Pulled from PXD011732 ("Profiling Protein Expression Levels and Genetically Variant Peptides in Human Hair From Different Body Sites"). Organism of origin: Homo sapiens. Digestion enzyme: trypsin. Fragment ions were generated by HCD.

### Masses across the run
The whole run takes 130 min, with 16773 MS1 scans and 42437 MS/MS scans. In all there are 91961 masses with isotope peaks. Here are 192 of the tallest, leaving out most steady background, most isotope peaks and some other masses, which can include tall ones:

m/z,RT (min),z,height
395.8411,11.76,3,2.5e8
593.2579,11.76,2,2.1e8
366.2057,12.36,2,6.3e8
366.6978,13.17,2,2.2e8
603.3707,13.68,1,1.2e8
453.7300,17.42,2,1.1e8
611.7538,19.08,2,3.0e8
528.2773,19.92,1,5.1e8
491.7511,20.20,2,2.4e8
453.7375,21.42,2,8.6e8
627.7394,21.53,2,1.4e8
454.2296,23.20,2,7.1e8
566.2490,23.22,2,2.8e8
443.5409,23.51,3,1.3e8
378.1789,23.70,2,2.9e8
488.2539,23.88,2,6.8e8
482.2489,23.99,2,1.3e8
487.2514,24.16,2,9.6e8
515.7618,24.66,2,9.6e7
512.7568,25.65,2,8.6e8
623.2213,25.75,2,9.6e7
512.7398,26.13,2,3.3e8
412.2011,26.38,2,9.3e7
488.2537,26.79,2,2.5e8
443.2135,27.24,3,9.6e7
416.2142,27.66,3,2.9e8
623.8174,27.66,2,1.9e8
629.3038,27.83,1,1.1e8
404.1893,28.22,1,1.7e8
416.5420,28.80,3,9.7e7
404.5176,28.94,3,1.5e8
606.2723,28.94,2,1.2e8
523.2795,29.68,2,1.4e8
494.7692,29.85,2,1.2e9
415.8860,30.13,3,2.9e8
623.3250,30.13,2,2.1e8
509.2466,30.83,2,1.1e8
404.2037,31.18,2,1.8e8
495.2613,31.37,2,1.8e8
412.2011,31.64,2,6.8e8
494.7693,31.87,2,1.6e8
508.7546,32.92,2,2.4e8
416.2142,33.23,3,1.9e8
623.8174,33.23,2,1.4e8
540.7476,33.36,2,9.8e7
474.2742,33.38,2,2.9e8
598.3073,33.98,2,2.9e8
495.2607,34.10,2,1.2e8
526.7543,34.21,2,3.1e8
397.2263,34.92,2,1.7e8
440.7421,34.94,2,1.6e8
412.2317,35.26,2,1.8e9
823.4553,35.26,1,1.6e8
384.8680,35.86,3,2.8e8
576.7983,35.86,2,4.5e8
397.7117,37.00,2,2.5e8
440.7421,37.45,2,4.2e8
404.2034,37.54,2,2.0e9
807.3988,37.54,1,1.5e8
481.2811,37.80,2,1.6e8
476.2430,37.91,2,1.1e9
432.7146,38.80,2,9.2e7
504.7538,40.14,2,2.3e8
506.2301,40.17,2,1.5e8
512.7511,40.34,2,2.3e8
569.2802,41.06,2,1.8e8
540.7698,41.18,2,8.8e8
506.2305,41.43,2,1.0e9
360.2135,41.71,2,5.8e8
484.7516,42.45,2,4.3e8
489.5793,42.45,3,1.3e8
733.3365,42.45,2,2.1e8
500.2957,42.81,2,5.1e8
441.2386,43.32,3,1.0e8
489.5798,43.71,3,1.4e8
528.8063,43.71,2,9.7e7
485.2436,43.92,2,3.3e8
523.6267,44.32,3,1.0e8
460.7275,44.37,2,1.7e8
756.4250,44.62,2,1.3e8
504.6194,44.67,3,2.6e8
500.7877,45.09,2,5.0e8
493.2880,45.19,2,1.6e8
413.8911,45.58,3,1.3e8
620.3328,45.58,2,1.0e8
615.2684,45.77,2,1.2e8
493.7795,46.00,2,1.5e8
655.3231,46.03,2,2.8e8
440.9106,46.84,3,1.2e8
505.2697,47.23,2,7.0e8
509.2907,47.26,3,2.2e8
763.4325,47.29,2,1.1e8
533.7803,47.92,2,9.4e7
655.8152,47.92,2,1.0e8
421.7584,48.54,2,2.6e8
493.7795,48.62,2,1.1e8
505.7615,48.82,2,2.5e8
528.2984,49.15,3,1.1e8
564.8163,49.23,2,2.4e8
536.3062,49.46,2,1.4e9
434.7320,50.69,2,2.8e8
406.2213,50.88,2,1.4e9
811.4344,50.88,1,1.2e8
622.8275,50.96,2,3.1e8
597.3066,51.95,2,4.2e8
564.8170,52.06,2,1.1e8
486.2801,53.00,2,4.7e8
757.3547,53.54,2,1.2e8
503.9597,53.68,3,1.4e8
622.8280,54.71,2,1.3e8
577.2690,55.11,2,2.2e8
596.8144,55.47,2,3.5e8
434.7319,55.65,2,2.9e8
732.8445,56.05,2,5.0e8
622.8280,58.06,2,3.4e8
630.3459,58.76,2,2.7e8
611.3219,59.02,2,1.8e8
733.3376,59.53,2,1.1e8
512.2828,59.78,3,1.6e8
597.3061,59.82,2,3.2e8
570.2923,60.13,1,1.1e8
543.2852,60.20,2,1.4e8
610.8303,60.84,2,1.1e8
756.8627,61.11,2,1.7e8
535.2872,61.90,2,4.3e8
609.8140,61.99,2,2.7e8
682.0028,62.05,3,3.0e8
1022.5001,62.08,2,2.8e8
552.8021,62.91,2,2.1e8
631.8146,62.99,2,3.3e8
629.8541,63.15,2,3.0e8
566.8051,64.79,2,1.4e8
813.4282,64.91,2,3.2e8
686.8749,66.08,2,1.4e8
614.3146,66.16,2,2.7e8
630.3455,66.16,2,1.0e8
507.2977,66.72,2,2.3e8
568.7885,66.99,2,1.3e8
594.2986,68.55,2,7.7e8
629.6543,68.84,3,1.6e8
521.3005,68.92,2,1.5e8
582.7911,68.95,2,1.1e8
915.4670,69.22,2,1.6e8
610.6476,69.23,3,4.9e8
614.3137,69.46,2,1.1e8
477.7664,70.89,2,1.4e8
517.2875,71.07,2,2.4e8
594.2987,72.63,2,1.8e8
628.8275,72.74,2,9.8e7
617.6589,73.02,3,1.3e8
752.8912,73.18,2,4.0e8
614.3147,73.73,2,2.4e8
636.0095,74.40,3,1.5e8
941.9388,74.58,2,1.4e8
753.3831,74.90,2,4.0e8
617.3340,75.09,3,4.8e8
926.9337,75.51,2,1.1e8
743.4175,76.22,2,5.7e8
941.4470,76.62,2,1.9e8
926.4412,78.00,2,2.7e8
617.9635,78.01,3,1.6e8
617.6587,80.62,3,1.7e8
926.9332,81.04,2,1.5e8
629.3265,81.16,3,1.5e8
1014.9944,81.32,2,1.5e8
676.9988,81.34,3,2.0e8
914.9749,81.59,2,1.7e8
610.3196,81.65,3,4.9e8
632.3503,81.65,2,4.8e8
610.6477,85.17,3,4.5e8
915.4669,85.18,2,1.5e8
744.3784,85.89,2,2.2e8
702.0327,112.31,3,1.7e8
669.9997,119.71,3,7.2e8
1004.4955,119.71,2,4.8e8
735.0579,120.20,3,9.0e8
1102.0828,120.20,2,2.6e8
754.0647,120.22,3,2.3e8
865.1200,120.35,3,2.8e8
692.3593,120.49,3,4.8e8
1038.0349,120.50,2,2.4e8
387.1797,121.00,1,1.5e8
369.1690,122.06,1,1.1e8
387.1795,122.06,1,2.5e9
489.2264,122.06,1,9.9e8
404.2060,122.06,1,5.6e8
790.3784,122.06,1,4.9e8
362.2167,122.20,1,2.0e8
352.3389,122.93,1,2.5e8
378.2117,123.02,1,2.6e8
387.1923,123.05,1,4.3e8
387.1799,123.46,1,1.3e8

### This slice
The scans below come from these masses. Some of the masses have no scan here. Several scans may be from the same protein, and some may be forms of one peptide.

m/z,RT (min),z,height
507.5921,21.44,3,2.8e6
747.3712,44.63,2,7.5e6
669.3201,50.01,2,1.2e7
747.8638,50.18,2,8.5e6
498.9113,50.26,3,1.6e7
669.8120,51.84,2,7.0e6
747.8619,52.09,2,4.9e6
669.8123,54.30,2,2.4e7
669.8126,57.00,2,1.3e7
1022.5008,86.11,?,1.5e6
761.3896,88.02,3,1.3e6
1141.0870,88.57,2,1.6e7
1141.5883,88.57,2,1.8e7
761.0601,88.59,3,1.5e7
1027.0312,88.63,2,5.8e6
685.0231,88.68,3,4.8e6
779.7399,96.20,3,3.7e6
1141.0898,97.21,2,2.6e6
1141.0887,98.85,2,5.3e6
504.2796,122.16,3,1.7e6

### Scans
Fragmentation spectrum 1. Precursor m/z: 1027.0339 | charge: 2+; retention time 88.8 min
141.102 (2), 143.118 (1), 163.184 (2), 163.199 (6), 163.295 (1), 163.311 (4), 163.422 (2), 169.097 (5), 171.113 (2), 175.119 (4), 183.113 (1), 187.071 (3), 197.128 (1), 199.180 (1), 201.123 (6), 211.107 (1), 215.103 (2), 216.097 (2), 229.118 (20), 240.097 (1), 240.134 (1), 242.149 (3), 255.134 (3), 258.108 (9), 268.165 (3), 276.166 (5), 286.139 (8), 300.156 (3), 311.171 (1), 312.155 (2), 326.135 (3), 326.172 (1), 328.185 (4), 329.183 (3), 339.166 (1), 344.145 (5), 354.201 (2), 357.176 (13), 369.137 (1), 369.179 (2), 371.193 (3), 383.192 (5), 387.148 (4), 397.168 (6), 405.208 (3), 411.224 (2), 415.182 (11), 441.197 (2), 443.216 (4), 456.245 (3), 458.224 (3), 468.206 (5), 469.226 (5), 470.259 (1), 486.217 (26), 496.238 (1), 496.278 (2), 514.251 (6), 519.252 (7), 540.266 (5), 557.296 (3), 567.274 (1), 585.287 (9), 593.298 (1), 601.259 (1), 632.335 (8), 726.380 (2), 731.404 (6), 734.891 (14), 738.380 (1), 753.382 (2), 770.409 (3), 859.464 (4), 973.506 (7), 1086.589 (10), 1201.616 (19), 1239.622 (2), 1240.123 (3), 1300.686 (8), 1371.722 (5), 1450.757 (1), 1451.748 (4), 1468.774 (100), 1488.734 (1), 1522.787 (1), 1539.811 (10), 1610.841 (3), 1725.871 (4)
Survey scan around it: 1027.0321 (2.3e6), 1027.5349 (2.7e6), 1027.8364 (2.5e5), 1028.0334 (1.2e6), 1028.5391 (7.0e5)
Candidates, best first:
  VEVDAAPAVDLNQVLNETR | 0.99
Source protein: Keratin, type I cuticular Ha3-II (KRT33B, Q14525) (or a close relative)
Interpreted peaks:
internal AP-CO 141.102
internal AV-CO 143.118
internal AP 169.097
internal AV 171.113
y1 175.119
internal DA 187.071
a2 201.123
b2-H2O 211.107
internal VD 215.103
b2 229.118
internal AAP 240.134
internal DAA 258.108
internal PAV 268.165
y2 276.166
internal VDA 286.139
internal AAPA 311.171
internal EVD-H2O 326.135
b3 328.185
internal LNE-H2O 339.166
internal EVD 344.145
internal LNE 357.176
internal PAVD 383.192
y3 405.208
internal EVDA 415.182
b4 443.216
internal VLNE 456.245
internal LNET 458.224
b5-H2O 496.238
internal PAVDL 496.278
b5 514.251
y4 519.252
a6 557.296
b6-H2O 567.274
b6 585.287
y5 632.335
y13-NH3²⁺ 726.380
y6 731.404
y13²⁺ 734.891
b8 753.382
y14²⁺ 770.409
y7 859.464
y8 973.506
y9 1086.589
y10 1201.616
y11 1300.686
y12 1371.722
y13-H2O 1450.757
y13-NH3 1451.748
y13 1468.774
y14-NH3 1522.787
y14 1539.811
y15 1610.841
y16 1725.871

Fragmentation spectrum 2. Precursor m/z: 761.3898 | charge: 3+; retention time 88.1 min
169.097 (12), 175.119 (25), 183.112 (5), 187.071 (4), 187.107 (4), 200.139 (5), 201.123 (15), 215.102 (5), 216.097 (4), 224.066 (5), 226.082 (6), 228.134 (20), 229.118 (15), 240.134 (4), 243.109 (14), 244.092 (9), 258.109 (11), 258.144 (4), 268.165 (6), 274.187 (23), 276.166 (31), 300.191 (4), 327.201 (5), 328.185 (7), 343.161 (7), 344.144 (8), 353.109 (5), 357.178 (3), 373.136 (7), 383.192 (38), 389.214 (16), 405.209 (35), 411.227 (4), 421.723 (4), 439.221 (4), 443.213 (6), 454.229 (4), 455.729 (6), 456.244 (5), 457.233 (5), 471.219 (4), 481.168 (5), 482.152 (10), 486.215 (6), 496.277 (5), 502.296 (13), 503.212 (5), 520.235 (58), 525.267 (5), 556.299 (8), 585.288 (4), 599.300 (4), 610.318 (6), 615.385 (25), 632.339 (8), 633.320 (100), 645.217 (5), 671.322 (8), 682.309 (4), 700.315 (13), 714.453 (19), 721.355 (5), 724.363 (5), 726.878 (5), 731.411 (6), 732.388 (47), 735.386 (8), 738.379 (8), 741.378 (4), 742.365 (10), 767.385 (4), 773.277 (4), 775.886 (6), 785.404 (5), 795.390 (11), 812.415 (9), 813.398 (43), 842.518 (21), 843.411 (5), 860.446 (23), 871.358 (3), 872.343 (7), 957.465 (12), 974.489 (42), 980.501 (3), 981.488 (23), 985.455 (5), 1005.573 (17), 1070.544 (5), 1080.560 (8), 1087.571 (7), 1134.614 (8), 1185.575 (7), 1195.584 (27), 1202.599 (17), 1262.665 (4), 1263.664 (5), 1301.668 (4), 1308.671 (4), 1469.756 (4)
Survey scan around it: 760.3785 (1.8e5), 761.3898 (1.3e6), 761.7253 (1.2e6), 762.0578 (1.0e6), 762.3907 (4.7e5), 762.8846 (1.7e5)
Compared with scan 1, this peptide measures about 229.09 Da heavier. Shared peaks include scan 1's y1, y2 and y3. Shifted by that mass: that scan's y8 to 1202.599 (y10 here).
Candidates, best first:
  LN(deam)VEVDAAPAVDLNQVLN(deam)ETR | 0.90
Source protein: Keratin, type I cuticular Ha3-II (KRT33B, Q14525) (or a close relative)
Interpreted peaks:
internal AP 169.097
y1 175.119
internal DA 187.071
internal N(deam)V-CO 187.107
internal LN-CO 200.139
a2 201.123
internal N(deam)V 215.102
internal LN 228.134
b2 229.118
internal AAP 240.134
internal NQ 243.109
internal DAA 258.109
internal PAV 268.165
y2 276.166
a3 300.191
b3 328.185
internal DLN 343.161
internal N(deam)VE 344.144
internal VDAA 357.178
internal PAVD 383.192
y3 405.209
y7-H2O²⁺ 421.723
b4-H2O 439.221
internal N(deam)VEV 443.213
internal QVLN(deam) 456.244
b4 457.233
internal DLNQ 471.219
internal PAVDL 496.277
y4-NH3 503.212
y4 520.235
b5 556.299
internal PAVDLN 610.318
y5 633.320
b6 671.322
y6 732.388
y13²⁺ 735.386
b7 742.365
a8 785.404
b8-H2O 795.390
b8 813.398
y7 860.446
y8-NH3 957.465
y8 974.489
b10 981.488
y9-NH3 1070.544
b11 1080.560
y9 1087.571
y10-NH3 1185.575
b12 1195.584
y10 1202.599
y11 1301.668
b13 1308.671
y13 1469.756

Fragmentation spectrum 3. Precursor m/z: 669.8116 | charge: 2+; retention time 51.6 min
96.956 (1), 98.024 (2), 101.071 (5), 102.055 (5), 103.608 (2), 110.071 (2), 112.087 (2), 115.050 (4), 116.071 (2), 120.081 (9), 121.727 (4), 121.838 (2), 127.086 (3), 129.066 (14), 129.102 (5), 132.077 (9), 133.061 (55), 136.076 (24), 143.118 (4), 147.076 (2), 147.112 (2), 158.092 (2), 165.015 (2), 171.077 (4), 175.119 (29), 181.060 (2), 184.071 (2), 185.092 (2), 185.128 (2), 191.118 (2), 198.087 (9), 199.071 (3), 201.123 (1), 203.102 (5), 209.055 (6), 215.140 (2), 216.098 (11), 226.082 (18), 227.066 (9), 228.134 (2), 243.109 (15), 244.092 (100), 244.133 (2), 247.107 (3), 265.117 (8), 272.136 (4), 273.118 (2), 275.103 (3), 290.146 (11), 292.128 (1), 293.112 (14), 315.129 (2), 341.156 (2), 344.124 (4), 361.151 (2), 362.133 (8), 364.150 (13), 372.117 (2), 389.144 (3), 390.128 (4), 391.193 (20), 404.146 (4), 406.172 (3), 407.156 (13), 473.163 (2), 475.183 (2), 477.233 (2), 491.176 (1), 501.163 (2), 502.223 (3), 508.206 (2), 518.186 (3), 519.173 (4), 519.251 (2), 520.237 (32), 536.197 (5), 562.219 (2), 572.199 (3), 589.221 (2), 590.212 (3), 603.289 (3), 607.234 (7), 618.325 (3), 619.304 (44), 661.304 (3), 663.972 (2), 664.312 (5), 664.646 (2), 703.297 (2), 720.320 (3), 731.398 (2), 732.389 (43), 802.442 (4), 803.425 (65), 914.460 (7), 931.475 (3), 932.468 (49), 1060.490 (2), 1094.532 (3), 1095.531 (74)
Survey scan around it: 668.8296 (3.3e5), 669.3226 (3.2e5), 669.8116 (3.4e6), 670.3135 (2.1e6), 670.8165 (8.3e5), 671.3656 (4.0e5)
Candidates, best first:
  NQ(deam)YEALVETN(deam)R | 0.50
  N(deam)QYEALVETN(deam)R | 0.45
Source protein: Keratin, type I cuticular Ha3-II (KRT33B, Q14525) (or a close relative)
Interpreted peaks (top candidate):
imm(E) 102.055
imm(R-NH3) 112.087
imm(Y) 136.076
y1-NH3 158.092
y1 175.119
internal AL 185.128
a2 216.098
b2-H2O 226.082
b2-NH3 227.066
b2 244.092
internal Q(deam)Y-CO 265.117
y2-H2O 272.136
y2-NH3 273.118
y2 290.146
internal Q(deam)Y 293.112
internal YEA 364.150
b3-H2O 389.144
b3-NH3 390.128
y3 391.193
b3 407.156
internal YEAL 477.233
y4-H2O 502.223
a4 508.206
b4-H2O 518.186
b4-NH3 519.173
y4 520.237
b4 536.197
b5-H2O 589.221
b5-NH3 590.212
b5 607.234
y5 619.304
precursor-NH3²⁺ 661.304
b6-NH3 703.297
b6 720.320
y6 732.389
y7 803.425
y8-H2O 914.460
y8 932.468
y9 1095.531

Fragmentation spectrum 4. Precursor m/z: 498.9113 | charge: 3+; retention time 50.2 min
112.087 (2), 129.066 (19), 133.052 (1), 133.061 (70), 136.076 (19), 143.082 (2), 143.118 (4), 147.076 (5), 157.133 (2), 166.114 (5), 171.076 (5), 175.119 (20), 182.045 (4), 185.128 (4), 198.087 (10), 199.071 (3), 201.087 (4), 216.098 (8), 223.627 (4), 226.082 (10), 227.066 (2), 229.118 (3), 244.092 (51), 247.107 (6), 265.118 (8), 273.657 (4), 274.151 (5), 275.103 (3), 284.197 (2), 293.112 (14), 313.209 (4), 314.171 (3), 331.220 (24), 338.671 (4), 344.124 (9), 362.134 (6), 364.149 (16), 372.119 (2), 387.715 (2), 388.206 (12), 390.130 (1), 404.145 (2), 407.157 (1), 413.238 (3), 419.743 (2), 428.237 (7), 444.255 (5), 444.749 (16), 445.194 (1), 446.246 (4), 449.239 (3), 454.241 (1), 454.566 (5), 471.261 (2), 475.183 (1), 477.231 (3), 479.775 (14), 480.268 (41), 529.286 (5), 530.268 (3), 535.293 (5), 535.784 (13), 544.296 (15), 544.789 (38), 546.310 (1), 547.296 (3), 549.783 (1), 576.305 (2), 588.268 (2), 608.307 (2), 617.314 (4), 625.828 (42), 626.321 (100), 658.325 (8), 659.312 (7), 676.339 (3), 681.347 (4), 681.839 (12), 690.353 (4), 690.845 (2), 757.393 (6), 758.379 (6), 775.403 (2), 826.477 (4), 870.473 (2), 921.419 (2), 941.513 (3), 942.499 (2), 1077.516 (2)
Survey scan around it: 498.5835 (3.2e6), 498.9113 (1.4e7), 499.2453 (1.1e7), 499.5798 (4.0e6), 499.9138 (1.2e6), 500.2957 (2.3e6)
Candidates, best first:
  N(deam)QYEALVETN(deam)RR | 0.85
  NQ(deam)YEALVETN(deam)RR | 0.10
Source protein: Keratin, type I cuticular Ha3-II (KRT33B, Q14525) (or a close relative)
Interpreted peaks (top candidate):
imm(R-NH3) 112.087
imm(Y) 136.076
internal AL-CO 157.133
y2²⁺ 166.114
y1 175.119
internal AL 185.128
internal EA 201.087
a2 216.098
y3²⁺ 223.627
b2-H2O 226.082
b2-NH3 227.066
internal VE 229.118
b2 244.092
internal YE-CO 265.118
y4²⁺ 274.151
internal YE-H2O 275.103
internal ALV 284.197
internal YE 293.112
y2-H2O 313.209
internal EAL 314.171
y2 331.220
y5²⁺ 338.671
internal YEA 364.149
y6²⁺ 388.206
b3-NH3 390.130
b3 407.157
internal EALV 413.238
y3-H2O 428.237
y7²⁺ 444.749
internal VETN(deam) 445.194
y3 446.246
y8-H2O²⁺ 471.261
internal YEAL 477.231
y8²⁺ 480.268
y4-H2O 529.286
y4-NH3 530.268
y9-H2O²⁺ 535.784
y9²⁺ 544.789
y4 547.296
y10-H2O²⁺ 617.314
y10²⁺ 626.321
y5-H2O 658.325
y5-NH3 659.312
y5 676.339
y11-H2O²⁺ 681.347
y11-NH3²⁺ 681.839
y11²⁺ 690.353
y6-H2O 757.393
y6-NH3 758.379
y6 775.403
y7-H2O 870.473
y8-H2O 941.513
y8-NH3 942.499

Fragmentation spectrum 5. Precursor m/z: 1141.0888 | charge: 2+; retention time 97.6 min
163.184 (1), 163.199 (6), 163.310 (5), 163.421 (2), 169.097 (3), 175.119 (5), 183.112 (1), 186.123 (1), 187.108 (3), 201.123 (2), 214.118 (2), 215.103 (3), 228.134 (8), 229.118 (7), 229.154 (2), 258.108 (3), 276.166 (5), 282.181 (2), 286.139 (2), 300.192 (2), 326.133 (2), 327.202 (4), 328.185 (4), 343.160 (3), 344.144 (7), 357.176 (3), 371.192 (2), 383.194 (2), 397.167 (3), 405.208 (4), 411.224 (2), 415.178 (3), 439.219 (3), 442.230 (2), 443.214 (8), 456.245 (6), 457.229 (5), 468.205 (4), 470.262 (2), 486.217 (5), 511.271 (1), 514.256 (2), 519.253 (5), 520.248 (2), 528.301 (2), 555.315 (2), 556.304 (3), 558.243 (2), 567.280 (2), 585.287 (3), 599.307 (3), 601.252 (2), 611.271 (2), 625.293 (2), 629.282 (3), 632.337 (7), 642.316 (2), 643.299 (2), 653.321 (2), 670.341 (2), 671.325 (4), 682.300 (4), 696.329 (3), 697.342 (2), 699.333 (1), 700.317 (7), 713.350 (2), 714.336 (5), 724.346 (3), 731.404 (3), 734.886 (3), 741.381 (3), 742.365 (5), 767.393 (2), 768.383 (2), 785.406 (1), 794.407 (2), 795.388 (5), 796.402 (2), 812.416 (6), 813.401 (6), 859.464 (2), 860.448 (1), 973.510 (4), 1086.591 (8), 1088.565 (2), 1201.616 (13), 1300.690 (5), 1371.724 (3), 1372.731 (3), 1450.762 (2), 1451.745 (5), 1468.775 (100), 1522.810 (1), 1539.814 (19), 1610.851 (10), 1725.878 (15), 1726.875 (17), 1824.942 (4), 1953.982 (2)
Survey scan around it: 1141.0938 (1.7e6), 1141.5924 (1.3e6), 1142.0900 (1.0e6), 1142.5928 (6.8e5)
Compared with scan 2, this peptide measures about 0.98 Da lighter. The peaks in common include scan 2's b4, b5, b6, b7, b8, y1, y2 and y3. Moved by the same mass: that scan's y4 to 519.253, y5 to 632.337, y6 to 731.404, y7 to 859.464, y8 to 973.510.
Candidates, best first:
  LN(deam)VEVDAAPAVDLNQVLNETR | 0.90
Source protein: Keratin, type I cuticular Ha3-II (KRT33B, Q14525) (or a close relative)
Interpreted peaks:
internal AP 169.097
y1 175.119
internal N(deam)V-CO 187.108
a2 201.123
internal N(deam)V 215.103
internal LN 228.134
b2 229.118
internal DAA 258.108
y2 276.166
internal VDA 286.139
a3 300.192
internal N(deam)VE-H2O 326.133
internal VLN 327.202
b3 328.185
internal DLN 343.160
internal N(deam)VE 344.144
internal LNE 357.176
internal PAVD 383.194
y3 405.208
b4-H2O 439.219
internal VDLN 442.230
internal N(deam)VEV 443.214
internal VLNE 456.245
b4 457.229
y4 519.253
a5 528.301
b5 556.304
y5 632.337
b6-H2O 653.321
b6 671.325
b7-H2O 724.346
y6 731.404
y13²⁺ 734.886
b7 742.365
a8 785.406
b8-H2O 795.388
b8 813.401
y7 859.464
y8 973.510
y9 1086.591
y10 1201.616
y11 1300.690
y12 1371.724
y12 13C 1372.731
y13-H2O 1450.762
y13-NH3 1451.745
y13 1468.775
y14 1539.814
y15 1610.851
y16 1725.878
y16 13C 1726.875
y17 1824.942
y18 1953.982

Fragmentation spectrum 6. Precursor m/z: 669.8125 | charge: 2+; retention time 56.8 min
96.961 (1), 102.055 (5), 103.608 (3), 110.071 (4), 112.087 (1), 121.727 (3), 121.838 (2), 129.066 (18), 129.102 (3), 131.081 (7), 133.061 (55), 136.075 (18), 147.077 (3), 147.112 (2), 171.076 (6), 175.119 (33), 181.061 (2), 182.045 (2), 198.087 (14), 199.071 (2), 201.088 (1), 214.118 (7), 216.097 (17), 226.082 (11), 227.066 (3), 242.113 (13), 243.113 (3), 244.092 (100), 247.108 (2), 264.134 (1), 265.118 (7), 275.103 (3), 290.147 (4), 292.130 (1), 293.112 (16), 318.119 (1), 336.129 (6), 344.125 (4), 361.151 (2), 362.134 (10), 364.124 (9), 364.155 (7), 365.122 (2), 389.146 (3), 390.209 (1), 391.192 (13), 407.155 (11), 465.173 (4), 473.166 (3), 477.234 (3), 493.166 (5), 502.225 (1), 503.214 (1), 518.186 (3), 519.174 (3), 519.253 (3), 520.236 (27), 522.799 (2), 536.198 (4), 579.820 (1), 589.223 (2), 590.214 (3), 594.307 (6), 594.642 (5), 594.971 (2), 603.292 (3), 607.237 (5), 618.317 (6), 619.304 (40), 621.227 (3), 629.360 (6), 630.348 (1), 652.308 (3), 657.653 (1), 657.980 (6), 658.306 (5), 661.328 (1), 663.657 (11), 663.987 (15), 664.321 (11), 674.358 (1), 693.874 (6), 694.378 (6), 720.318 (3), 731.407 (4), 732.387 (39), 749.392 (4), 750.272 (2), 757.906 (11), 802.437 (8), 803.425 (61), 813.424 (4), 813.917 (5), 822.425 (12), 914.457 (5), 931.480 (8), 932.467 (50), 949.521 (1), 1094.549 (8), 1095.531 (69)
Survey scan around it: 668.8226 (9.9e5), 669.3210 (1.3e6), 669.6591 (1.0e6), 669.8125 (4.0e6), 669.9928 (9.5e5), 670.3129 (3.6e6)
Compared with scan 4, this peptide measures about 156.10 Da lighter. Recurring here: scan 4's b2, b3 and y1. Moved by the same mass: that scan's y3 to 290.147 (y2 here), y4 to 391.192 (y3 here), y5 to 520.236 (y4 here), y6 to 619.304 (y5 here).
Candidates, best first:
  N(deam)QYEALVETN(deam)R | 0.70
  NQ(deam)YEALVETN(deam)R | 0.30
Source protein: Keratin, type I cuticular Ha3-II (KRT33B, Q14525) (or a close relative)
Interpreted peaks (top candidate):
imm(E) 102.055
imm(R-NH3) 112.087
imm(Y) 136.075
y1 175.119
internal EA 201.088
a2 216.097
b2-H2O 226.082
b2-NH3 227.066
b2 244.092
internal QY-CO 264.134
internal YE-CO 265.118
internal YE-H2O 275.103
y2 290.147
internal QY 292.130
internal YE 293.112
b3-H2O 389.146
y3 391.192
b3 407.155
internal YEAL 477.234
y4-H2O 502.225
y4-NH3 503.214
b4-H2O 518.186
b4-NH3 519.174
y4 520.236
b4 536.198
b5-H2O 589.223
b5-NH3 590.214
y10-H2O²⁺ 603.292
b5 607.237
y5 619.304
b6 720.318
y6 732.387
y7 803.425
y8-H2O 914.457
y8 932.467
y9 1095.531

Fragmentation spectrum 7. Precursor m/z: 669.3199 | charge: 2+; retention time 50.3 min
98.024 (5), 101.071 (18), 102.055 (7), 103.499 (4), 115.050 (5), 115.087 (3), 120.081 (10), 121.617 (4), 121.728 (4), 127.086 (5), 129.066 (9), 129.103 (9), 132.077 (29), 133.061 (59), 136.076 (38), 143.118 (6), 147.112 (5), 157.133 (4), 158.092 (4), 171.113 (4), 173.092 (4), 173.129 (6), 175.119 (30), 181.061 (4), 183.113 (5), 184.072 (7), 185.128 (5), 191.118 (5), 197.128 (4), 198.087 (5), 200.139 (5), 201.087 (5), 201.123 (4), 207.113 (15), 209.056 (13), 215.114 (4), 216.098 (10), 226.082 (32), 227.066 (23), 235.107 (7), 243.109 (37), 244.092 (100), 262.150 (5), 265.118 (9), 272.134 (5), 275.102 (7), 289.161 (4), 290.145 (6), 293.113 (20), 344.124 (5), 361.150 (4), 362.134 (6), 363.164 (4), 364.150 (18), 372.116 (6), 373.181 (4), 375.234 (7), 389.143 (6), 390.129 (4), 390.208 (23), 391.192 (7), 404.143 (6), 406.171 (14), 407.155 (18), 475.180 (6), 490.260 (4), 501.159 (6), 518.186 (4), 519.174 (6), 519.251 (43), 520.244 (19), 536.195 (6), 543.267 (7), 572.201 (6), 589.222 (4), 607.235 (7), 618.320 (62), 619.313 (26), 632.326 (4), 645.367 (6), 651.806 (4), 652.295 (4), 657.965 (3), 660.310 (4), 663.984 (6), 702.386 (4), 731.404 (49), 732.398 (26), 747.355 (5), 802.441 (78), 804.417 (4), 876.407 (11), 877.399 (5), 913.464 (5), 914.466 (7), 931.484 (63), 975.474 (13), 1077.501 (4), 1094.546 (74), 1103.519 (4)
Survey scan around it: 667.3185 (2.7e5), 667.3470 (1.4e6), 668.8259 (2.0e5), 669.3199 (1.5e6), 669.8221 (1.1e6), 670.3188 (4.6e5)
Relative to scan 4, the neutral mass is about 157.09 Da lighter. The peaks in common include that scan's b2, b3 and y1. Shifted by that mass: scan 4's y3 to 289.161 (y2 here), y4 to 390.208 (y3 here), y5 to 519.251 (y4 here), y6 to 618.320 (y5 here).
Candidates, best first:
  N(deam)QYEALVETNR | 0.80
  NQ(deam)YEALVETNR | 0.20
Source protein: Keratin, type I cuticular Ha3-II (KRT33B, Q14525) (or a close relative)
Interpreted peaks (top candidate):
imm(Q) 101.071
imm(E) 102.055
imm(Y) 136.076
internal AL-CO 157.133
y1-NH3 158.092
internal EA-CO 173.092
y1 175.119
internal AL 185.128
internal EA 201.087
a2 216.098
b2-H2O 226.082
b2-NH3 227.066
b2 244.092
internal YE-CO 265.118
y2-NH3 272.134
internal YE-H2O 275.102
y2 289.161
internal YE 293.113
internal YEA 364.150
y3-NH3 373.181
b3-H2O 389.143
b3-NH3 390.129
y3 390.208
b3 407.155
b4-H2O 518.186
b4-NH3 519.174
y4 519.251
b4 536.195
b5-H2O 589.222
b5 607.235
y5 618.320
precursor-H2O²⁺ 660.310
y6 731.404
y7 802.441
y8-H2O 913.464
y8 931.484
y9 1094.546

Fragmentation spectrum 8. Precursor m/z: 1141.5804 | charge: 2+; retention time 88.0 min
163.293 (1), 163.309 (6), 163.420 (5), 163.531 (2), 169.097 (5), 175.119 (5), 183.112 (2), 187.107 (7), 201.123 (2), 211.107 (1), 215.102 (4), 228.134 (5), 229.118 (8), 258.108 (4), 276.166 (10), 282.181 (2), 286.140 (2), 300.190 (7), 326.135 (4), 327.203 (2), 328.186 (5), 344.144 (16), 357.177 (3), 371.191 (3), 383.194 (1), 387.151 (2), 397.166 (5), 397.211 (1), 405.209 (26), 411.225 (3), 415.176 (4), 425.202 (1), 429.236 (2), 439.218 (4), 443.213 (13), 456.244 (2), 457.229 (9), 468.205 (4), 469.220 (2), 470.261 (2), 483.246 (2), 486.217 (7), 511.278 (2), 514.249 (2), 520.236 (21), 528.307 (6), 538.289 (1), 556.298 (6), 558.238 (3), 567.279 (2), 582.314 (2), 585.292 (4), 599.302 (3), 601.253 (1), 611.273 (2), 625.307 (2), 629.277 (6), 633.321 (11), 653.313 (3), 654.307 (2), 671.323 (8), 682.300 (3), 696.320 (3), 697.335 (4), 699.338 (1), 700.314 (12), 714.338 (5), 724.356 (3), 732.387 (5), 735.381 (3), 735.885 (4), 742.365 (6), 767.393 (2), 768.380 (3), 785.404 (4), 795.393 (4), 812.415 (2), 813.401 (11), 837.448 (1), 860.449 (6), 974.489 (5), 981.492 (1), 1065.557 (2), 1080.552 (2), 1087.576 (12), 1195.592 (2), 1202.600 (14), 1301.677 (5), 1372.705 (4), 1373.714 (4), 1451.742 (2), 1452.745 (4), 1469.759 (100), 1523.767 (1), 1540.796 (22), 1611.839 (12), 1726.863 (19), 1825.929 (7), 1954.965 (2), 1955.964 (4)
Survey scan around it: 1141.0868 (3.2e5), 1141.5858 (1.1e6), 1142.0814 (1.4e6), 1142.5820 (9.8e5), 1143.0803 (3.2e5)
Same neutral mass as scan 2, at another charge and at about the same time. Shared peaks include that scan's y6, y7, y8, y9, y10, y11, y13 and y13²⁺.
Candidates, best first:
  LN(deam)VEVDAAPAVDLNQVLN(deam)ETR | 0.90
Source protein: Keratin, type I cuticular Ha3-II (KRT33B, Q14525) (or a close relative)
Interpreted peaks:
internal AP 169.097
y1 175.119
internal N(deam)V-CO 187.107
a2 201.123
b2-H2O 211.107
internal N(deam)V 215.102
internal LN 228.134
b2 229.118
internal DAA 258.108
y2 276.166
internal VDA 286.140
a3 300.190
internal N(deam)VE-H2O 326.135
b3 328.186
internal N(deam)VE 344.144
internal VDAA 357.177
internal PAVD 383.194
y3 405.209
a4 429.236
b4-H2O 439.218
internal N(deam)VEV 443.213
internal QVLN(deam) 456.244
b4 457.229
y4 520.236
b5-H2O 538.289
b5 556.298
y5 633.321
b6-H2O 653.313
b6 671.323
b7-H2O 724.356
y6 732.387
y13²⁺ 735.381
y13²⁺ 13C 735.885
b7 742.365
a8 785.404
b8-H2O 795.393
b8 813.401
y7 860.449
y8 974.489
b10 981.492
b11 1080.552
y9 1087.576
b12 1195.592
y10 1202.600
y11 1301.677
y12 1372.705
y12 13C 1373.714
y13-H2O 1451.742
y13 1469.759
y14-NH3 1523.767
y14 1540.796
y15 1611.839
y16 1726.863
y17 1825.929
y18 1954.965
y18 13C 1955.964

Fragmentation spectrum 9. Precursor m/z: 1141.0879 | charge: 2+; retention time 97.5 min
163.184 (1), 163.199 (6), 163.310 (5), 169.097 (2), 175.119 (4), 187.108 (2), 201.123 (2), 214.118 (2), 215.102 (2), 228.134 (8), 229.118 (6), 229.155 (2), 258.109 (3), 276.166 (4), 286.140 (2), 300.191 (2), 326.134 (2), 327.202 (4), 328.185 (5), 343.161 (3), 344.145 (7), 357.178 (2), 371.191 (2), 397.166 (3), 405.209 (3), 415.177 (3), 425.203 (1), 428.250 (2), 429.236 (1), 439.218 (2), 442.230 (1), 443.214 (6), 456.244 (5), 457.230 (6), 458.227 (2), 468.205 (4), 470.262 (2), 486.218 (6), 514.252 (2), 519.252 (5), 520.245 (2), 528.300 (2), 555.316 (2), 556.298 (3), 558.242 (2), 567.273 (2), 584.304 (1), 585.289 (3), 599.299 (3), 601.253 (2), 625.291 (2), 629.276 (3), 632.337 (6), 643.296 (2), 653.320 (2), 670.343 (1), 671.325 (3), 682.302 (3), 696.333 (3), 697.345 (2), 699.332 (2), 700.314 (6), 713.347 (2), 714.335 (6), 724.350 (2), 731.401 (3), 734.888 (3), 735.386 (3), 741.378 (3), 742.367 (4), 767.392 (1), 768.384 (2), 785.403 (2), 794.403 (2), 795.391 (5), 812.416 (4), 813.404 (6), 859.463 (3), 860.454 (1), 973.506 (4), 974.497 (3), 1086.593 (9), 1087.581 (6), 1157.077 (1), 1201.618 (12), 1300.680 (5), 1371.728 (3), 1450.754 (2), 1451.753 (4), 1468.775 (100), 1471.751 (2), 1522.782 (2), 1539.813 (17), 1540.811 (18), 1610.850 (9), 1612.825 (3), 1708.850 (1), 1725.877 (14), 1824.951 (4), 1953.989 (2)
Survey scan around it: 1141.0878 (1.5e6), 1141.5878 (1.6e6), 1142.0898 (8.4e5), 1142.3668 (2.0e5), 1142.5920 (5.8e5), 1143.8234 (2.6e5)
The same precursor as scan 5 and at about the same time. Shared peaks include that scan's y12, y13, y13²⁺, y14, y15, y16, y17 and y18.
Candidates, best first:
  LN(deam)VEVDAAPAVDLNQVLNETR | 0.95
Source protein: Keratin, type I cuticular Ha3-II (KRT33B, Q14525) (or a close relative)
Interpreted peaks:
internal AP 169.097
y1 175.119
internal N(deam)V-CO 187.108
a2 201.123
internal N(deam)V 215.102
internal LN 228.134
b2 229.118
internal DAA 258.109
y2 276.166
internal VDA 286.140
a3 300.191
internal N(deam)VE-H2O 326.134
internal VLN 327.202
b3 328.185
internal DLN 343.161
internal N(deam)VE 344.145
internal LNE 357.178
y3 405.209
a4 429.236
b4-H2O 439.218
internal VDLN 442.230
internal N(deam)VEV 443.214
internal VLNE 456.244
b4 457.230
internal LNET 458.227
y4 519.252
a5 528.300
b5 556.298
y5 632.337
b6-H2O 653.320
b6 671.325
b7-H2O 724.350
y6 731.401
y13²⁺ 734.888
y13²⁺ 13C 735.386
b7 742.367
a8 785.403
b8-H2O 795.391
b8 813.404
y7 859.463
y8 973.506
y9 1086.593
y10 1201.618
y11 1300.680
y12 1371.728
y13-H2O 1450.754
y13-NH3 1451.753
y13 1468.775
y14-NH3 1522.782
y14 1539.813
y14 13C 1540.811
y15 1610.850
y16-NH3 1708.850
y16 1725.877
y17 1824.951
y18 1953.989

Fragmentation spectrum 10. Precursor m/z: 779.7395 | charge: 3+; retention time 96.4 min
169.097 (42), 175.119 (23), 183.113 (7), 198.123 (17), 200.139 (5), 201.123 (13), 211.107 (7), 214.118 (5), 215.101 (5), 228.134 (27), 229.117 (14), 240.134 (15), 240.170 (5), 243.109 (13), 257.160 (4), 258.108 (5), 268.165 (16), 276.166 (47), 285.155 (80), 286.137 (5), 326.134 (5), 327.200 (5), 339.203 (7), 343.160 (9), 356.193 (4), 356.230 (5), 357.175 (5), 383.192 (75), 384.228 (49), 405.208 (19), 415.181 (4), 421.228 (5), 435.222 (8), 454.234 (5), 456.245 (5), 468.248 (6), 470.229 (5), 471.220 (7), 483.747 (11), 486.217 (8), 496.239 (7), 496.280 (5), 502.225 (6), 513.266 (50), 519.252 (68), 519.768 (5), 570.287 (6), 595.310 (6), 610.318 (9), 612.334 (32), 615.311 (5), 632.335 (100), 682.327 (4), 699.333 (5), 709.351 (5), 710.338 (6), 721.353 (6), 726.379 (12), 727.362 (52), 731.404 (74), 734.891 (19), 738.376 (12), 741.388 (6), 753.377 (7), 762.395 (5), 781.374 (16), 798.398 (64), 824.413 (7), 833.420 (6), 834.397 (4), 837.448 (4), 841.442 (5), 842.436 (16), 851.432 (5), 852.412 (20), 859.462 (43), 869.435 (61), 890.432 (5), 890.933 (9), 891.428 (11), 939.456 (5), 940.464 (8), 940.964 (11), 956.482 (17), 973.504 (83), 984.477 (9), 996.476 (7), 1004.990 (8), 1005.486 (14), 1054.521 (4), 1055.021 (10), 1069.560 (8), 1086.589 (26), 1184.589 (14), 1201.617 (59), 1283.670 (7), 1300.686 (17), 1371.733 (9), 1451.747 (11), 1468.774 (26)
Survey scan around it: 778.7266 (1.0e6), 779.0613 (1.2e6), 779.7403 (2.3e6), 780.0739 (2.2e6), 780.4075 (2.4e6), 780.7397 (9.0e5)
Candidates, best first:
  LNVE(cam)VDAAPAVDLNQVLNETR | 0.30
  (cam)-LNVEVDAAPAVDLNQVLNETR | 0.25
  none of these | 0.45
Source protein: Keratin, type I cuticular Ha3-II (KRT33B, Q14525) (or a close relative), if the peptide is right
Interpreted peaks (top candidate):
internal AP 169.097
y1 175.119
a2 200.139
internal DL-CO 201.123
b2-NH3 211.107
internal NV 214.118
internal VD 215.101
b2 228.134
internal DL 229.117
internal AAP 240.134
internal NQ 243.109
internal DAA 258.108
internal PAV 268.165
y2 276.166
internal VE(cam) 286.137
b3 327.200
internal APAV 339.203
internal DLN 343.160
internal LNQ 356.193
internal LNE 357.175
internal PAVD 383.192
y3 405.208
y7-H2O²⁺ 421.228
internal VLNE 456.245
internal DLNQ 471.220
b4-NH3 496.239
internal PAVDL 496.280
y4-NH3 502.225
b4 513.266
y4 519.252
b5-NH3 595.310
internal PAVDLN 610.318
b5 612.334
y5-NH3 615.311
y5 632.335
b6-H2O 709.351
b6-NH3 710.338
y13-NH3²⁺ 726.379
b6 727.362
y6 731.404
y13²⁺ 734.891
b7-NH3 781.374
b7 798.398
a8 841.442
y7-NH3 842.436
b8-H2O 851.432
b8-NH3 852.412
y7 859.462
b8 869.435
y8-NH3 956.482
y8 973.504
y9-NH3 1069.560
y9 1086.589
y10-NH3 1184.589
y10 1201.617
y11 1300.686
y12 1371.733
y13-NH3 1451.747
y13 1468.774

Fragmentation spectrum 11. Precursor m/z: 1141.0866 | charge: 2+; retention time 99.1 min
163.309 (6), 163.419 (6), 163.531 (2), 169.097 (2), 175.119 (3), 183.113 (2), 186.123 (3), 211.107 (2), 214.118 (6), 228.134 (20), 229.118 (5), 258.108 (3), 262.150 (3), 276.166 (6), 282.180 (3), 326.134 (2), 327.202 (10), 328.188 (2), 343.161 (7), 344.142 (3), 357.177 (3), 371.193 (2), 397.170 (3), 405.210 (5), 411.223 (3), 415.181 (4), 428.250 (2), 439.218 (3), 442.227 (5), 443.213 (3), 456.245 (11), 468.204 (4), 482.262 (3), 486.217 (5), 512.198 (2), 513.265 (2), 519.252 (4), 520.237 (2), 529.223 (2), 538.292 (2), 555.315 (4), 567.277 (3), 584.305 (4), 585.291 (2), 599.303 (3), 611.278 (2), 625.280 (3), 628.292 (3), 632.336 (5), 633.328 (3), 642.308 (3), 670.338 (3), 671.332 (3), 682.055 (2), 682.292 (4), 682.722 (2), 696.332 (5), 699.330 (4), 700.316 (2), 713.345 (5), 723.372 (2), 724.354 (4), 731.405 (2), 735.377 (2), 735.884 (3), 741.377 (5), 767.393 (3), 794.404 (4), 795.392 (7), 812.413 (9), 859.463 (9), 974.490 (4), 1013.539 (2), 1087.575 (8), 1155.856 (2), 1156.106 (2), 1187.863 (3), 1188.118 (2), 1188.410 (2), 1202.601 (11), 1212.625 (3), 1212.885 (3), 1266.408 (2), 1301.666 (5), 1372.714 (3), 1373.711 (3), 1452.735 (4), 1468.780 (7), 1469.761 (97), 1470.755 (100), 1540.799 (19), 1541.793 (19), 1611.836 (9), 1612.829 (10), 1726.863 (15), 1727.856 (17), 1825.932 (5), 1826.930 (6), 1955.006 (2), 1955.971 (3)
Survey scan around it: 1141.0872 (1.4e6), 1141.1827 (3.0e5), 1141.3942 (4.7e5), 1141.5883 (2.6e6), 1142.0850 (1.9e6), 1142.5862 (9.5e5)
Same precursor as scan 9, but 2 min later. A modification may sit on another residue here, which would move the fragments between the two sites. Recurring here: that scan's y1, y2, y3, y4, y5, y6 and y7.
Candidates, best first:
  LNVEVDAAPAVDLN(deam)QVLNETR | 0.98
Source protein: Keratin, type I cuticular Ha3-II (KRT33B, Q14525) (or a close relative)
Interpreted peaks:
internal AP 169.097
y1 175.119
internal NV-CO 186.123
b2-NH3 211.107
internal NV 214.118
b2 228.134
internal VE 229.118
internal DAA 258.108
y2 276.166
internal EVD-H2O 326.134
b3 327.202
internal VEV 328.188
internal NVE 343.161
internal EVD 344.142
internal LN(deam)Q 357.177
y3 405.210
internal EVDA 415.181
a4 428.250
b4-NH3 439.218
internal NVEV 442.227
internal VEVD 443.213
b4 456.245
y4 519.252
b5-NH3 538.292
b5 555.315
y5 632.336
b6 670.338
b7-H2O 723.372
b7-NH3 724.354
y6 731.405
y13²⁺ 735.377
y13²⁺ 13C 735.884
b7 741.377
b8-H2O 794.404
b8-NH3 795.392
b8 812.413
y7 859.463
y8 974.490
y9 1087.575
y10 1202.601
y11 1301.666
y12 1372.714
y12 13C 1373.711
y13-NH3 1452.735
y13 1469.761
y13 13C 1470.755
y14 1540.799
y14 13C 1541.793
y15 1611.836
y15 13C 1612.829
y16 1726.863
y16 13C 1727.856
y17 1825.932
y17 13C 1826.930

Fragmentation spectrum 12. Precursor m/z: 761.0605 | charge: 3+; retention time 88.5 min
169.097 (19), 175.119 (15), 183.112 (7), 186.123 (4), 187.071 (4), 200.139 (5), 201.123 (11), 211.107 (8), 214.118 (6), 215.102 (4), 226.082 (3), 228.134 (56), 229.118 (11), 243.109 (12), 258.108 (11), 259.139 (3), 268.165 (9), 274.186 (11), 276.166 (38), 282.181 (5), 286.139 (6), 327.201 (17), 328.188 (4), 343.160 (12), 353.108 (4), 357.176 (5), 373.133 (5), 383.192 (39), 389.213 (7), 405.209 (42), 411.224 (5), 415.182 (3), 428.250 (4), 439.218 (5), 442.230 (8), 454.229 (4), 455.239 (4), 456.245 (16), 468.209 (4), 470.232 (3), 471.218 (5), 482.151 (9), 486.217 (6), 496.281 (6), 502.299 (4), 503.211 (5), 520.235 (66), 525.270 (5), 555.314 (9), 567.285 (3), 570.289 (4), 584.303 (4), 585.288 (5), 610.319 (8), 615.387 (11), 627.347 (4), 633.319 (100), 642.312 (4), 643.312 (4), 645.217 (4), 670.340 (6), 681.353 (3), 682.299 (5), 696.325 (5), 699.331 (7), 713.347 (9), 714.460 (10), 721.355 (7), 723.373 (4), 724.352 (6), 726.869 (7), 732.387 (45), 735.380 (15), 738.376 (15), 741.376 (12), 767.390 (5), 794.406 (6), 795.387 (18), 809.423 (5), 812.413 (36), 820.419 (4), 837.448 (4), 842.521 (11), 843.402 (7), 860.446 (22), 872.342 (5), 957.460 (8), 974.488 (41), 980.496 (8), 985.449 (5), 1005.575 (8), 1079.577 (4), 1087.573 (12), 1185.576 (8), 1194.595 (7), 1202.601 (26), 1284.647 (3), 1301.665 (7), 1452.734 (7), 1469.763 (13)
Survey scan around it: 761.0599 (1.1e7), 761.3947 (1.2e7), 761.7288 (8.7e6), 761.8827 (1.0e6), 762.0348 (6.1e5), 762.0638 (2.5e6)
Same neutral mass as scan 11, in a different charge state, but 11 min earlier. A modification may sit on another residue here, which would move the fragments between the two sites. Shared peaks include scan 11's y2, y3, y8, y9, y10, y11, y13 and y13²⁺.
Candidates, best first:
  LNVEVDAAPAVDLNQVLN(deam)ETR | 0.99
Source protein: Keratin, type I cuticular Ha3-II (KRT33B, Q14525) (or a close relative)
Interpreted peaks:
internal AP 169.097
y1 175.119
internal NV-CO 186.123
internal DA 187.071
a2 200.139
internal VE-CO 201.123
b2-NH3 211.107
internal NV 214.118
internal VD 215.102
b2 228.134
internal VE 229.118
internal NQ 243.109
internal DAA 258.108
y2-NH3 259.139
internal PAV 268.165
y2 276.166
internal VDA 286.139
b3 327.201
internal VEV 328.188
internal NVE 343.160
internal VDAA 357.176
internal PAVD 383.192
y3 405.209
internal EVDA 415.182
a4 428.250
b4-NH3 439.218
internal NVEV 442.230
b4 456.245
internal DLNQ 471.218
y4-NH3 503.211
y4 520.235
b5 555.314
internal PAVDLN 610.319
y5 633.319
b6 670.340
b7-H2O 723.373
b7-NH3 724.352
y13-NH3²⁺ 726.869
y6 732.387
y13²⁺ 735.380
b7 741.376
b8-H2O 794.406
b8-NH3 795.387
b8 812.413
y7 860.446
y8-NH3 957.460
y8 974.488
b10 980.496
b11 1079.577
y9 1087.573
y10-NH3 1185.576
b12 1194.595
y10 1202.601
y11-NH3 1284.647
y11 1301.665
y13-NH3 1452.734
y13 1469.763

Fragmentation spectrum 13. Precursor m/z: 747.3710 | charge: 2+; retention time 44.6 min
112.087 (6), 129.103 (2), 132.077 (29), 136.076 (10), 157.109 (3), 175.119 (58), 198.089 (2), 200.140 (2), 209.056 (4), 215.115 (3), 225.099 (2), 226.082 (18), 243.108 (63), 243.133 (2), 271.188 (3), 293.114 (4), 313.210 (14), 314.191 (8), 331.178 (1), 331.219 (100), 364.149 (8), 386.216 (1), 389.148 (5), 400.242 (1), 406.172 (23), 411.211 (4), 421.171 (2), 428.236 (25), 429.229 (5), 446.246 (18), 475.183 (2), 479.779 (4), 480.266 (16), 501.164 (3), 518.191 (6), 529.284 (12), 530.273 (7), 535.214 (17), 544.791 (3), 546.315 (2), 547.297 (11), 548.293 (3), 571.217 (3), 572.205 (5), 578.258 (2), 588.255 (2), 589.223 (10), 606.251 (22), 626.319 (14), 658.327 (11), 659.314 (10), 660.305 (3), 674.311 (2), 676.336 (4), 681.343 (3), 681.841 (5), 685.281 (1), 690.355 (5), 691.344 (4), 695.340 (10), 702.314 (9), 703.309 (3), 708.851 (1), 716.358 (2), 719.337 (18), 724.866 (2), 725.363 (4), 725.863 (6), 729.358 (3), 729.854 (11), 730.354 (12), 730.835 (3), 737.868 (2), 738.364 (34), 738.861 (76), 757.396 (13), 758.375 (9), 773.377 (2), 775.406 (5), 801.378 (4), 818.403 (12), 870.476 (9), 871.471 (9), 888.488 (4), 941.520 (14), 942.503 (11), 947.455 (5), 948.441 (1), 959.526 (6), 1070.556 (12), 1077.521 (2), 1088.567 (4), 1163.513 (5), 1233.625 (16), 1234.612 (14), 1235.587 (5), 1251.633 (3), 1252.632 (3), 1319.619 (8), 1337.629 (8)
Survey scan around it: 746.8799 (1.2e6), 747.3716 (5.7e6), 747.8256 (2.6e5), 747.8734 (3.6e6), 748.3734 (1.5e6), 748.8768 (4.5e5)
Relative to scan 4, this peptide measures about 0.98 Da lighter. The peaks in common include that scan's y3, y4, y5, y6, y8²⁺, y9²⁺, y10²⁺ and y11²⁺. Moved by the same mass: scan 4's b2 to 243.108, b3 to 406.172.
Candidates, best first:
  NQYEALVETN(deam)RR | 0.99
Source protein: Keratin, type I cuticular Ha3-II (KRT33B, Q14525) (or a close relative)
Interpreted peaks:
imm(R-NH3) 112.087
imm(Y) 136.076
y1-H2O 157.109
y1 175.119
a2 215.115
b2-H2O 225.099
b2-NH3 226.082
b2 243.108
internal YE 293.114
y2-H2O 313.210
y2-NH3 314.191
y2 331.219
internal YEA 364.149
b3-NH3 389.148
b3 406.172
internal QYE 421.171
y3-H2O 428.236
y3 446.246
y8²⁺ 480.266
b4-NH3 518.191
y4-H2O 529.284
y4-NH3 530.273
b4 535.214
y9²⁺ 544.791
y4 547.297
a5 578.258
b5-NH3 589.223
b5 606.251
y10²⁺ 626.319
y5-H2O 658.327
y5-NH3 659.314
y5 676.336
y11-H2O²⁺ 681.343
y11-NH3²⁺ 681.841
y11²⁺ 690.355
a6 691.344
b6-NH3 702.314
b6 719.337
precursor-H2O²⁺ 738.364
precursor-NH3²⁺ 738.861
y6-H2O 757.396
y6-NH3 758.375
y6 775.406
b7-NH3 801.378
b7 818.403
y7-H2O 870.476
y7-H2O 13C 871.471
y7 888.488
y8-H2O 941.520
y8-NH3 942.503
y8 959.526
y9-H2O 1070.556
y9 1088.567
b10 1163.513
y10-H2O 1233.625
y10-NH3 1234.612
y10 1251.633
y10 13C 1252.632
b11 1319.619

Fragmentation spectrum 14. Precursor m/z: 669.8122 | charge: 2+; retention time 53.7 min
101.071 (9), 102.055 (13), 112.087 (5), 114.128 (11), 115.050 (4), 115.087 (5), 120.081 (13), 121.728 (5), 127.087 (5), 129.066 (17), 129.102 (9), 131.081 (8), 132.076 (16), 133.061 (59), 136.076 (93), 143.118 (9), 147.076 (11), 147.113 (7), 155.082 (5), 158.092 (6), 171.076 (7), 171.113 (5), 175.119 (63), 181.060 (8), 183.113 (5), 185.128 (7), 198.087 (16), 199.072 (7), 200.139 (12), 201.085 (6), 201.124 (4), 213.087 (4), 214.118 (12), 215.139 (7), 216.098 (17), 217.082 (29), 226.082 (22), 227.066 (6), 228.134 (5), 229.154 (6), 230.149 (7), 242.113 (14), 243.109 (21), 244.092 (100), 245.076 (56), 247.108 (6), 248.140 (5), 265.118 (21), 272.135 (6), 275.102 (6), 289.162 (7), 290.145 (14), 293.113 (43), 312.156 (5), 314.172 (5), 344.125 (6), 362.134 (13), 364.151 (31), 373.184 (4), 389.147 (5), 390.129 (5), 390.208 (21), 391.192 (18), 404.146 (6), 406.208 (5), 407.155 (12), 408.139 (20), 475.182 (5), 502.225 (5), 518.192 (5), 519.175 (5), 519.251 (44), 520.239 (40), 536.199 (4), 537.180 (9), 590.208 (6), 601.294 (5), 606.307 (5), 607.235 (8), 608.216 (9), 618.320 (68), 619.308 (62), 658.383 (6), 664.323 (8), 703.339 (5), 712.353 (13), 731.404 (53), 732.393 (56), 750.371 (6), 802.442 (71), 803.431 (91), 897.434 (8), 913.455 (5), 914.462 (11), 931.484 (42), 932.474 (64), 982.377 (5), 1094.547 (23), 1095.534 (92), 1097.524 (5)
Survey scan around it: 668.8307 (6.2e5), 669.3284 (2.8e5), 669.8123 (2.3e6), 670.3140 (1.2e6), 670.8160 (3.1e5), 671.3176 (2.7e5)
Compared with scan 4, the neutral mass is about 156.10 Da lighter. Shared peaks include scan 4's b2, b3 and y1. Shifted by that mass: scan 4's y3 to 290.145 (y2 here), y4 to 391.192 (y3 here), y5 to 520.239 (y4 here), y6 to 619.308 (y5 here).
Candidates, best first:
  N(deam)QYEALVETN(deam)R | 0.55
  NQ(deam)YEALVETN(deam)R | 0.40
Source protein: Keratin, type I cuticular Ha3-II (KRT33B, Q14525) (or a close relative)
Interpreted peaks (top candidate):
imm(Q) 101.071
imm(E) 102.055
imm(R-NH3) 112.087
imm(Y) 136.076
y1-NH3 158.092
y1 175.119
internal AL 185.128
internal TN(deam)-H2O 199.072
internal EA 201.085
a2 216.098
internal TN(deam) 217.082
b2-H2O 226.082
b2-NH3 227.066
b2 244.092
internal YE-CO 265.118
y2-H2O 272.135
internal YE-H2O 275.102
y2 290.145
internal YE 293.113
internal EAL 314.172
internal YEA 364.151
y3-H2O 373.184
b3-H2O 389.147
b3-NH3 390.129
y3 391.192
b3 407.155
y4-H2O 502.225
b4-H2O 518.192
b4-NH3 519.175
y4 520.239
b4 536.199
b5-NH3 590.208
y5-H2O 601.294
b5 607.235
y5 619.308
y6 732.393
y7 803.431
y8-H2O 914.462
y8 932.474
y9 1095.534

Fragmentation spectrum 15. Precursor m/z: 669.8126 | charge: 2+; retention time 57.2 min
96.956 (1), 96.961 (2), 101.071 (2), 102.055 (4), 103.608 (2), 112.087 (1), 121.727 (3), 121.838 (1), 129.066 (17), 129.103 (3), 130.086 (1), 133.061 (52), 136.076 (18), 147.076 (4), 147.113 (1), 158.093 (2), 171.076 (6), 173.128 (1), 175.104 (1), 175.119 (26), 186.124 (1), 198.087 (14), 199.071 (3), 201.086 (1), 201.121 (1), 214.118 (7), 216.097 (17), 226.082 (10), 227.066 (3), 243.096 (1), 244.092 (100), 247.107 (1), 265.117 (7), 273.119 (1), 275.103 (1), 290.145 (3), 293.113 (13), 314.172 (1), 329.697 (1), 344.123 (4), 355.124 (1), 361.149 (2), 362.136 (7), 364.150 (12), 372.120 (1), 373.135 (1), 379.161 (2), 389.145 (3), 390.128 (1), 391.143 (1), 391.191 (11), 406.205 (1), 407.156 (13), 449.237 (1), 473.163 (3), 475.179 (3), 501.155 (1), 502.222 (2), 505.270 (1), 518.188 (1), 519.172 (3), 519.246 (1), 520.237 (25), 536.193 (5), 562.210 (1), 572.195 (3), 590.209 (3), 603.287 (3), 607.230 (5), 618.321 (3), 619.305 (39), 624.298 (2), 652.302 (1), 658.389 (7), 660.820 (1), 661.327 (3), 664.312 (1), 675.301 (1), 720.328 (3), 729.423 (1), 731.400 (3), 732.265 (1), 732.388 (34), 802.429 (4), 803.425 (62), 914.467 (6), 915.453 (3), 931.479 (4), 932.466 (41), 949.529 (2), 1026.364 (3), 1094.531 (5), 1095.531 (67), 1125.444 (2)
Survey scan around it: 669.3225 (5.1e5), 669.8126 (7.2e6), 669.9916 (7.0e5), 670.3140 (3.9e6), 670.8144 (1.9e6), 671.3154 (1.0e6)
Against scan 4, this peptide measures about 156.10 Da lighter. The peaks in common include that scan's b2, b3 and y1. Shifted by that mass: that scan's y3 to 290.145 (y2 here), y4 to 391.191 (y3 here), y5 to 520.237 (y4 here), y6 to 619.305 (y5 here).
Candidates, best first:
  N(deam)QYEALVETN(deam)R | 0.50
  NQ(deam)YEALVETN(deam)R | 0.45
Source protein: Keratin, type I cuticular Ha3-II (KRT33B, Q14525) (or a close relative)
Interpreted peaks (top candidate):
imm(Q) 101.071
imm(E) 102.055
imm(R-NH3) 112.087
imm(Y) 136.076
y1-NH3 158.093
y1 175.119
internal EA 201.086
a2 216.097
b2-H2O 226.082
b2-NH3 227.066
b2 244.092
internal YE-CO 265.117
y2-NH3 273.119
internal YE-H2O 275.103
y2 290.145
internal YE 293.113
internal EAL 314.172
internal YEA 364.150
a3 379.161
b3-H2O 389.145
b3-NH3 390.128
y3 391.191
b3 407.156
y4-H2O 502.222
b4-H2O 518.188
b4-NH3 519.172
y4 520.237
b4 536.193
b5-NH3 590.209
y10-H2O²⁺ 603.287
b5 607.230
y5 619.305
y6 732.388
y7 803.425
y8 932.466
y9 1095.531

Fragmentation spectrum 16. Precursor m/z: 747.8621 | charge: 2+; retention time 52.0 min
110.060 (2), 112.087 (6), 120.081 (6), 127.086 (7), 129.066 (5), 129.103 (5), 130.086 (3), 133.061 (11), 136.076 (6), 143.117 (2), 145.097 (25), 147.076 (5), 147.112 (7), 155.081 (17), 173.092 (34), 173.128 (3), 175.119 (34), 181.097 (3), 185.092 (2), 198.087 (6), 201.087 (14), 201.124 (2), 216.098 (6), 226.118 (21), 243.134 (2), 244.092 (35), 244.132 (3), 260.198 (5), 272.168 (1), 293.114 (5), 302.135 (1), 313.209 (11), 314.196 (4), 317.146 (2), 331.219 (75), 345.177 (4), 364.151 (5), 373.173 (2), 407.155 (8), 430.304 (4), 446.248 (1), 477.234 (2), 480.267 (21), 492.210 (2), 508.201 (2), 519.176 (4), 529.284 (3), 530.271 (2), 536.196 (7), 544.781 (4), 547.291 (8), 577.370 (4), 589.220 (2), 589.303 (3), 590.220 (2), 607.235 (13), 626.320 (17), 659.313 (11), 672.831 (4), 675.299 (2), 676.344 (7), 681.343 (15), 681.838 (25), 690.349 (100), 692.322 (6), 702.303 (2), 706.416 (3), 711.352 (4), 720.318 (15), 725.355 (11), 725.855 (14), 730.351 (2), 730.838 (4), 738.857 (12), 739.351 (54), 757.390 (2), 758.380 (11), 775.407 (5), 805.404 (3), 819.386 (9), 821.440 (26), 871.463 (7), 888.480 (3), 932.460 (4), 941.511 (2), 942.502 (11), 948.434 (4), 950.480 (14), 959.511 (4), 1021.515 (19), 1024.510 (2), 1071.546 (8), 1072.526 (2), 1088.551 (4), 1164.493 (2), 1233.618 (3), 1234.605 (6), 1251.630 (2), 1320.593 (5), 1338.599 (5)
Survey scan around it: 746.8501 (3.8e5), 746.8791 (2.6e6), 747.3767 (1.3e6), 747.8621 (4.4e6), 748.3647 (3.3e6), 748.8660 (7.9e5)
Same neutral mass as scan 4, at another charge, but 2 min later. Recurring here: scan 4's y3, y4, y5, y6, y8²⁺, y9²⁺, y10²⁺ and y11²⁺.
Candidates, best first:
  N(deam)QYEALVETN(deam)RR | 0.98
Source protein: Keratin, type I cuticular Ha3-II (KRT33B, Q14525) (or a close relative)
Interpreted peaks:
imm(R-NH3) 112.087
imm(Y) 136.076
internal EA-CO 173.092
y1 175.119
internal EA 201.087
a2 216.098
b2 244.092
internal YE 293.114
y2-H2O 313.209
y2-NH3 314.196
y2 331.219
internal YEA 364.151
b3 407.155
y3 446.248
internal YEAL 477.234
y8²⁺ 480.267
internal QYEA 492.210
a4 508.201
b4-NH3 519.176
y4-H2O 529.284
y4-NH3 530.271
b4 536.196
y9²⁺ 544.781
y4 547.291
b5-H2O 589.220
b5-NH3 590.220
b5 607.235
y10²⁺ 626.320
y5-NH3 659.313
y5 676.344
y11-H2O²⁺ 681.343
y11-NH3²⁺ 681.838
y11²⁺ 690.349
a6 692.322
b6-H2O 702.303
b6 720.318
precursor-H2O²⁺ 738.857
precursor-NH3²⁺ 739.351
y6-H2O 757.390
y6-NH3 758.380
y6 775.407
b7 819.386
y7-NH3 871.463
y7 888.480
y8-H2O 941.511
y8-NH3 942.502
b8 948.434
y8 959.511
y9-NH3 1071.546
y9 1088.551
b10 1164.493
y10-H2O 1233.618
y10-NH3 1234.605
y10 1251.630
b11 1320.593

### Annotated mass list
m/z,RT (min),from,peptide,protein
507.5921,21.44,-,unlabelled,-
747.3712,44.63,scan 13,NQYEALVETN(deam)RR,KRT33B (or a close relative)
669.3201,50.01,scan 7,N(deam)QYEALVETNR (site uncertain),KRT33B (or a close relative)
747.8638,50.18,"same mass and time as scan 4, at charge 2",N(deam)QYEALVETN(deam)RR (site uncertain),KRT33B (or a close relative)
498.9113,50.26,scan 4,N(deam)QYEALVETN(deam)RR (site uncertain),KRT33B (or a close relative)
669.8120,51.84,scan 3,NQ(deam)YEALVETN(deam)R (site uncertain),KRT33B (or a close relative)
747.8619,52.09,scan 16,N(deam)QYEALVETN(deam)RR,KRT33B (or a close relative)
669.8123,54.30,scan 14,N(deam)QYEALVETN(deam)R (site uncertain),KRT33B (or a close relative)
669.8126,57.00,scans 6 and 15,N(deam)QYEALVETN(deam)R (site uncertain),KRT33B (or a close relative)
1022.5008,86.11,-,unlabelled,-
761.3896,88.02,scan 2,LN(deam)VEVDAAPAVDLNQVLN(deam)ETR,KRT33B (or a close relative)
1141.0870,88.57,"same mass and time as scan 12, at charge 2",LNVEVDAAPAVDLNQVLN(deam)ETR,KRT33B (or a close relative)
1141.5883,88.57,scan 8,LN(deam)VEVDAAPAVDLNQVLN(deam)ETR,KRT33B (or a close relative)
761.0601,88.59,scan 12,LNVEVDAAPAVDLNQVLN(deam)ETR,KRT33B (or a close relative)
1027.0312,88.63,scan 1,VEVDAAPAVDLNQVLNETR,KRT33B (or a close relative)
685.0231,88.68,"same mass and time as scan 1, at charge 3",VEVDAAPAVDLNQVLNETR,KRT33B (or a close relative)
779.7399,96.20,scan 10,LNVE(cam)VDAAPAVDLNQVLNETR (only a guess),"KRT33B (or a close relative), if the peptide is right"
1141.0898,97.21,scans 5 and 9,LN(deam)VEVDAAPAVDLNQVLNETR,KRT33B (or a close relative)
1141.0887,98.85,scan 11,LNVEVDAAPAVDLN(deam)QVLNETR,KRT33B (or a close relative)
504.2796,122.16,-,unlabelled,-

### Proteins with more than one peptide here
- Scans 1, 2, 3, 4, 5, 6, 7, 8, 9, 11, 12, 13, 14, 15 and 16: 4 peptides of Keratin, type I cuticular Ha3-II (KRT33B, Q14525). These scans cover residues 209-241 of its 404 residues. Scan 10 may belong here too.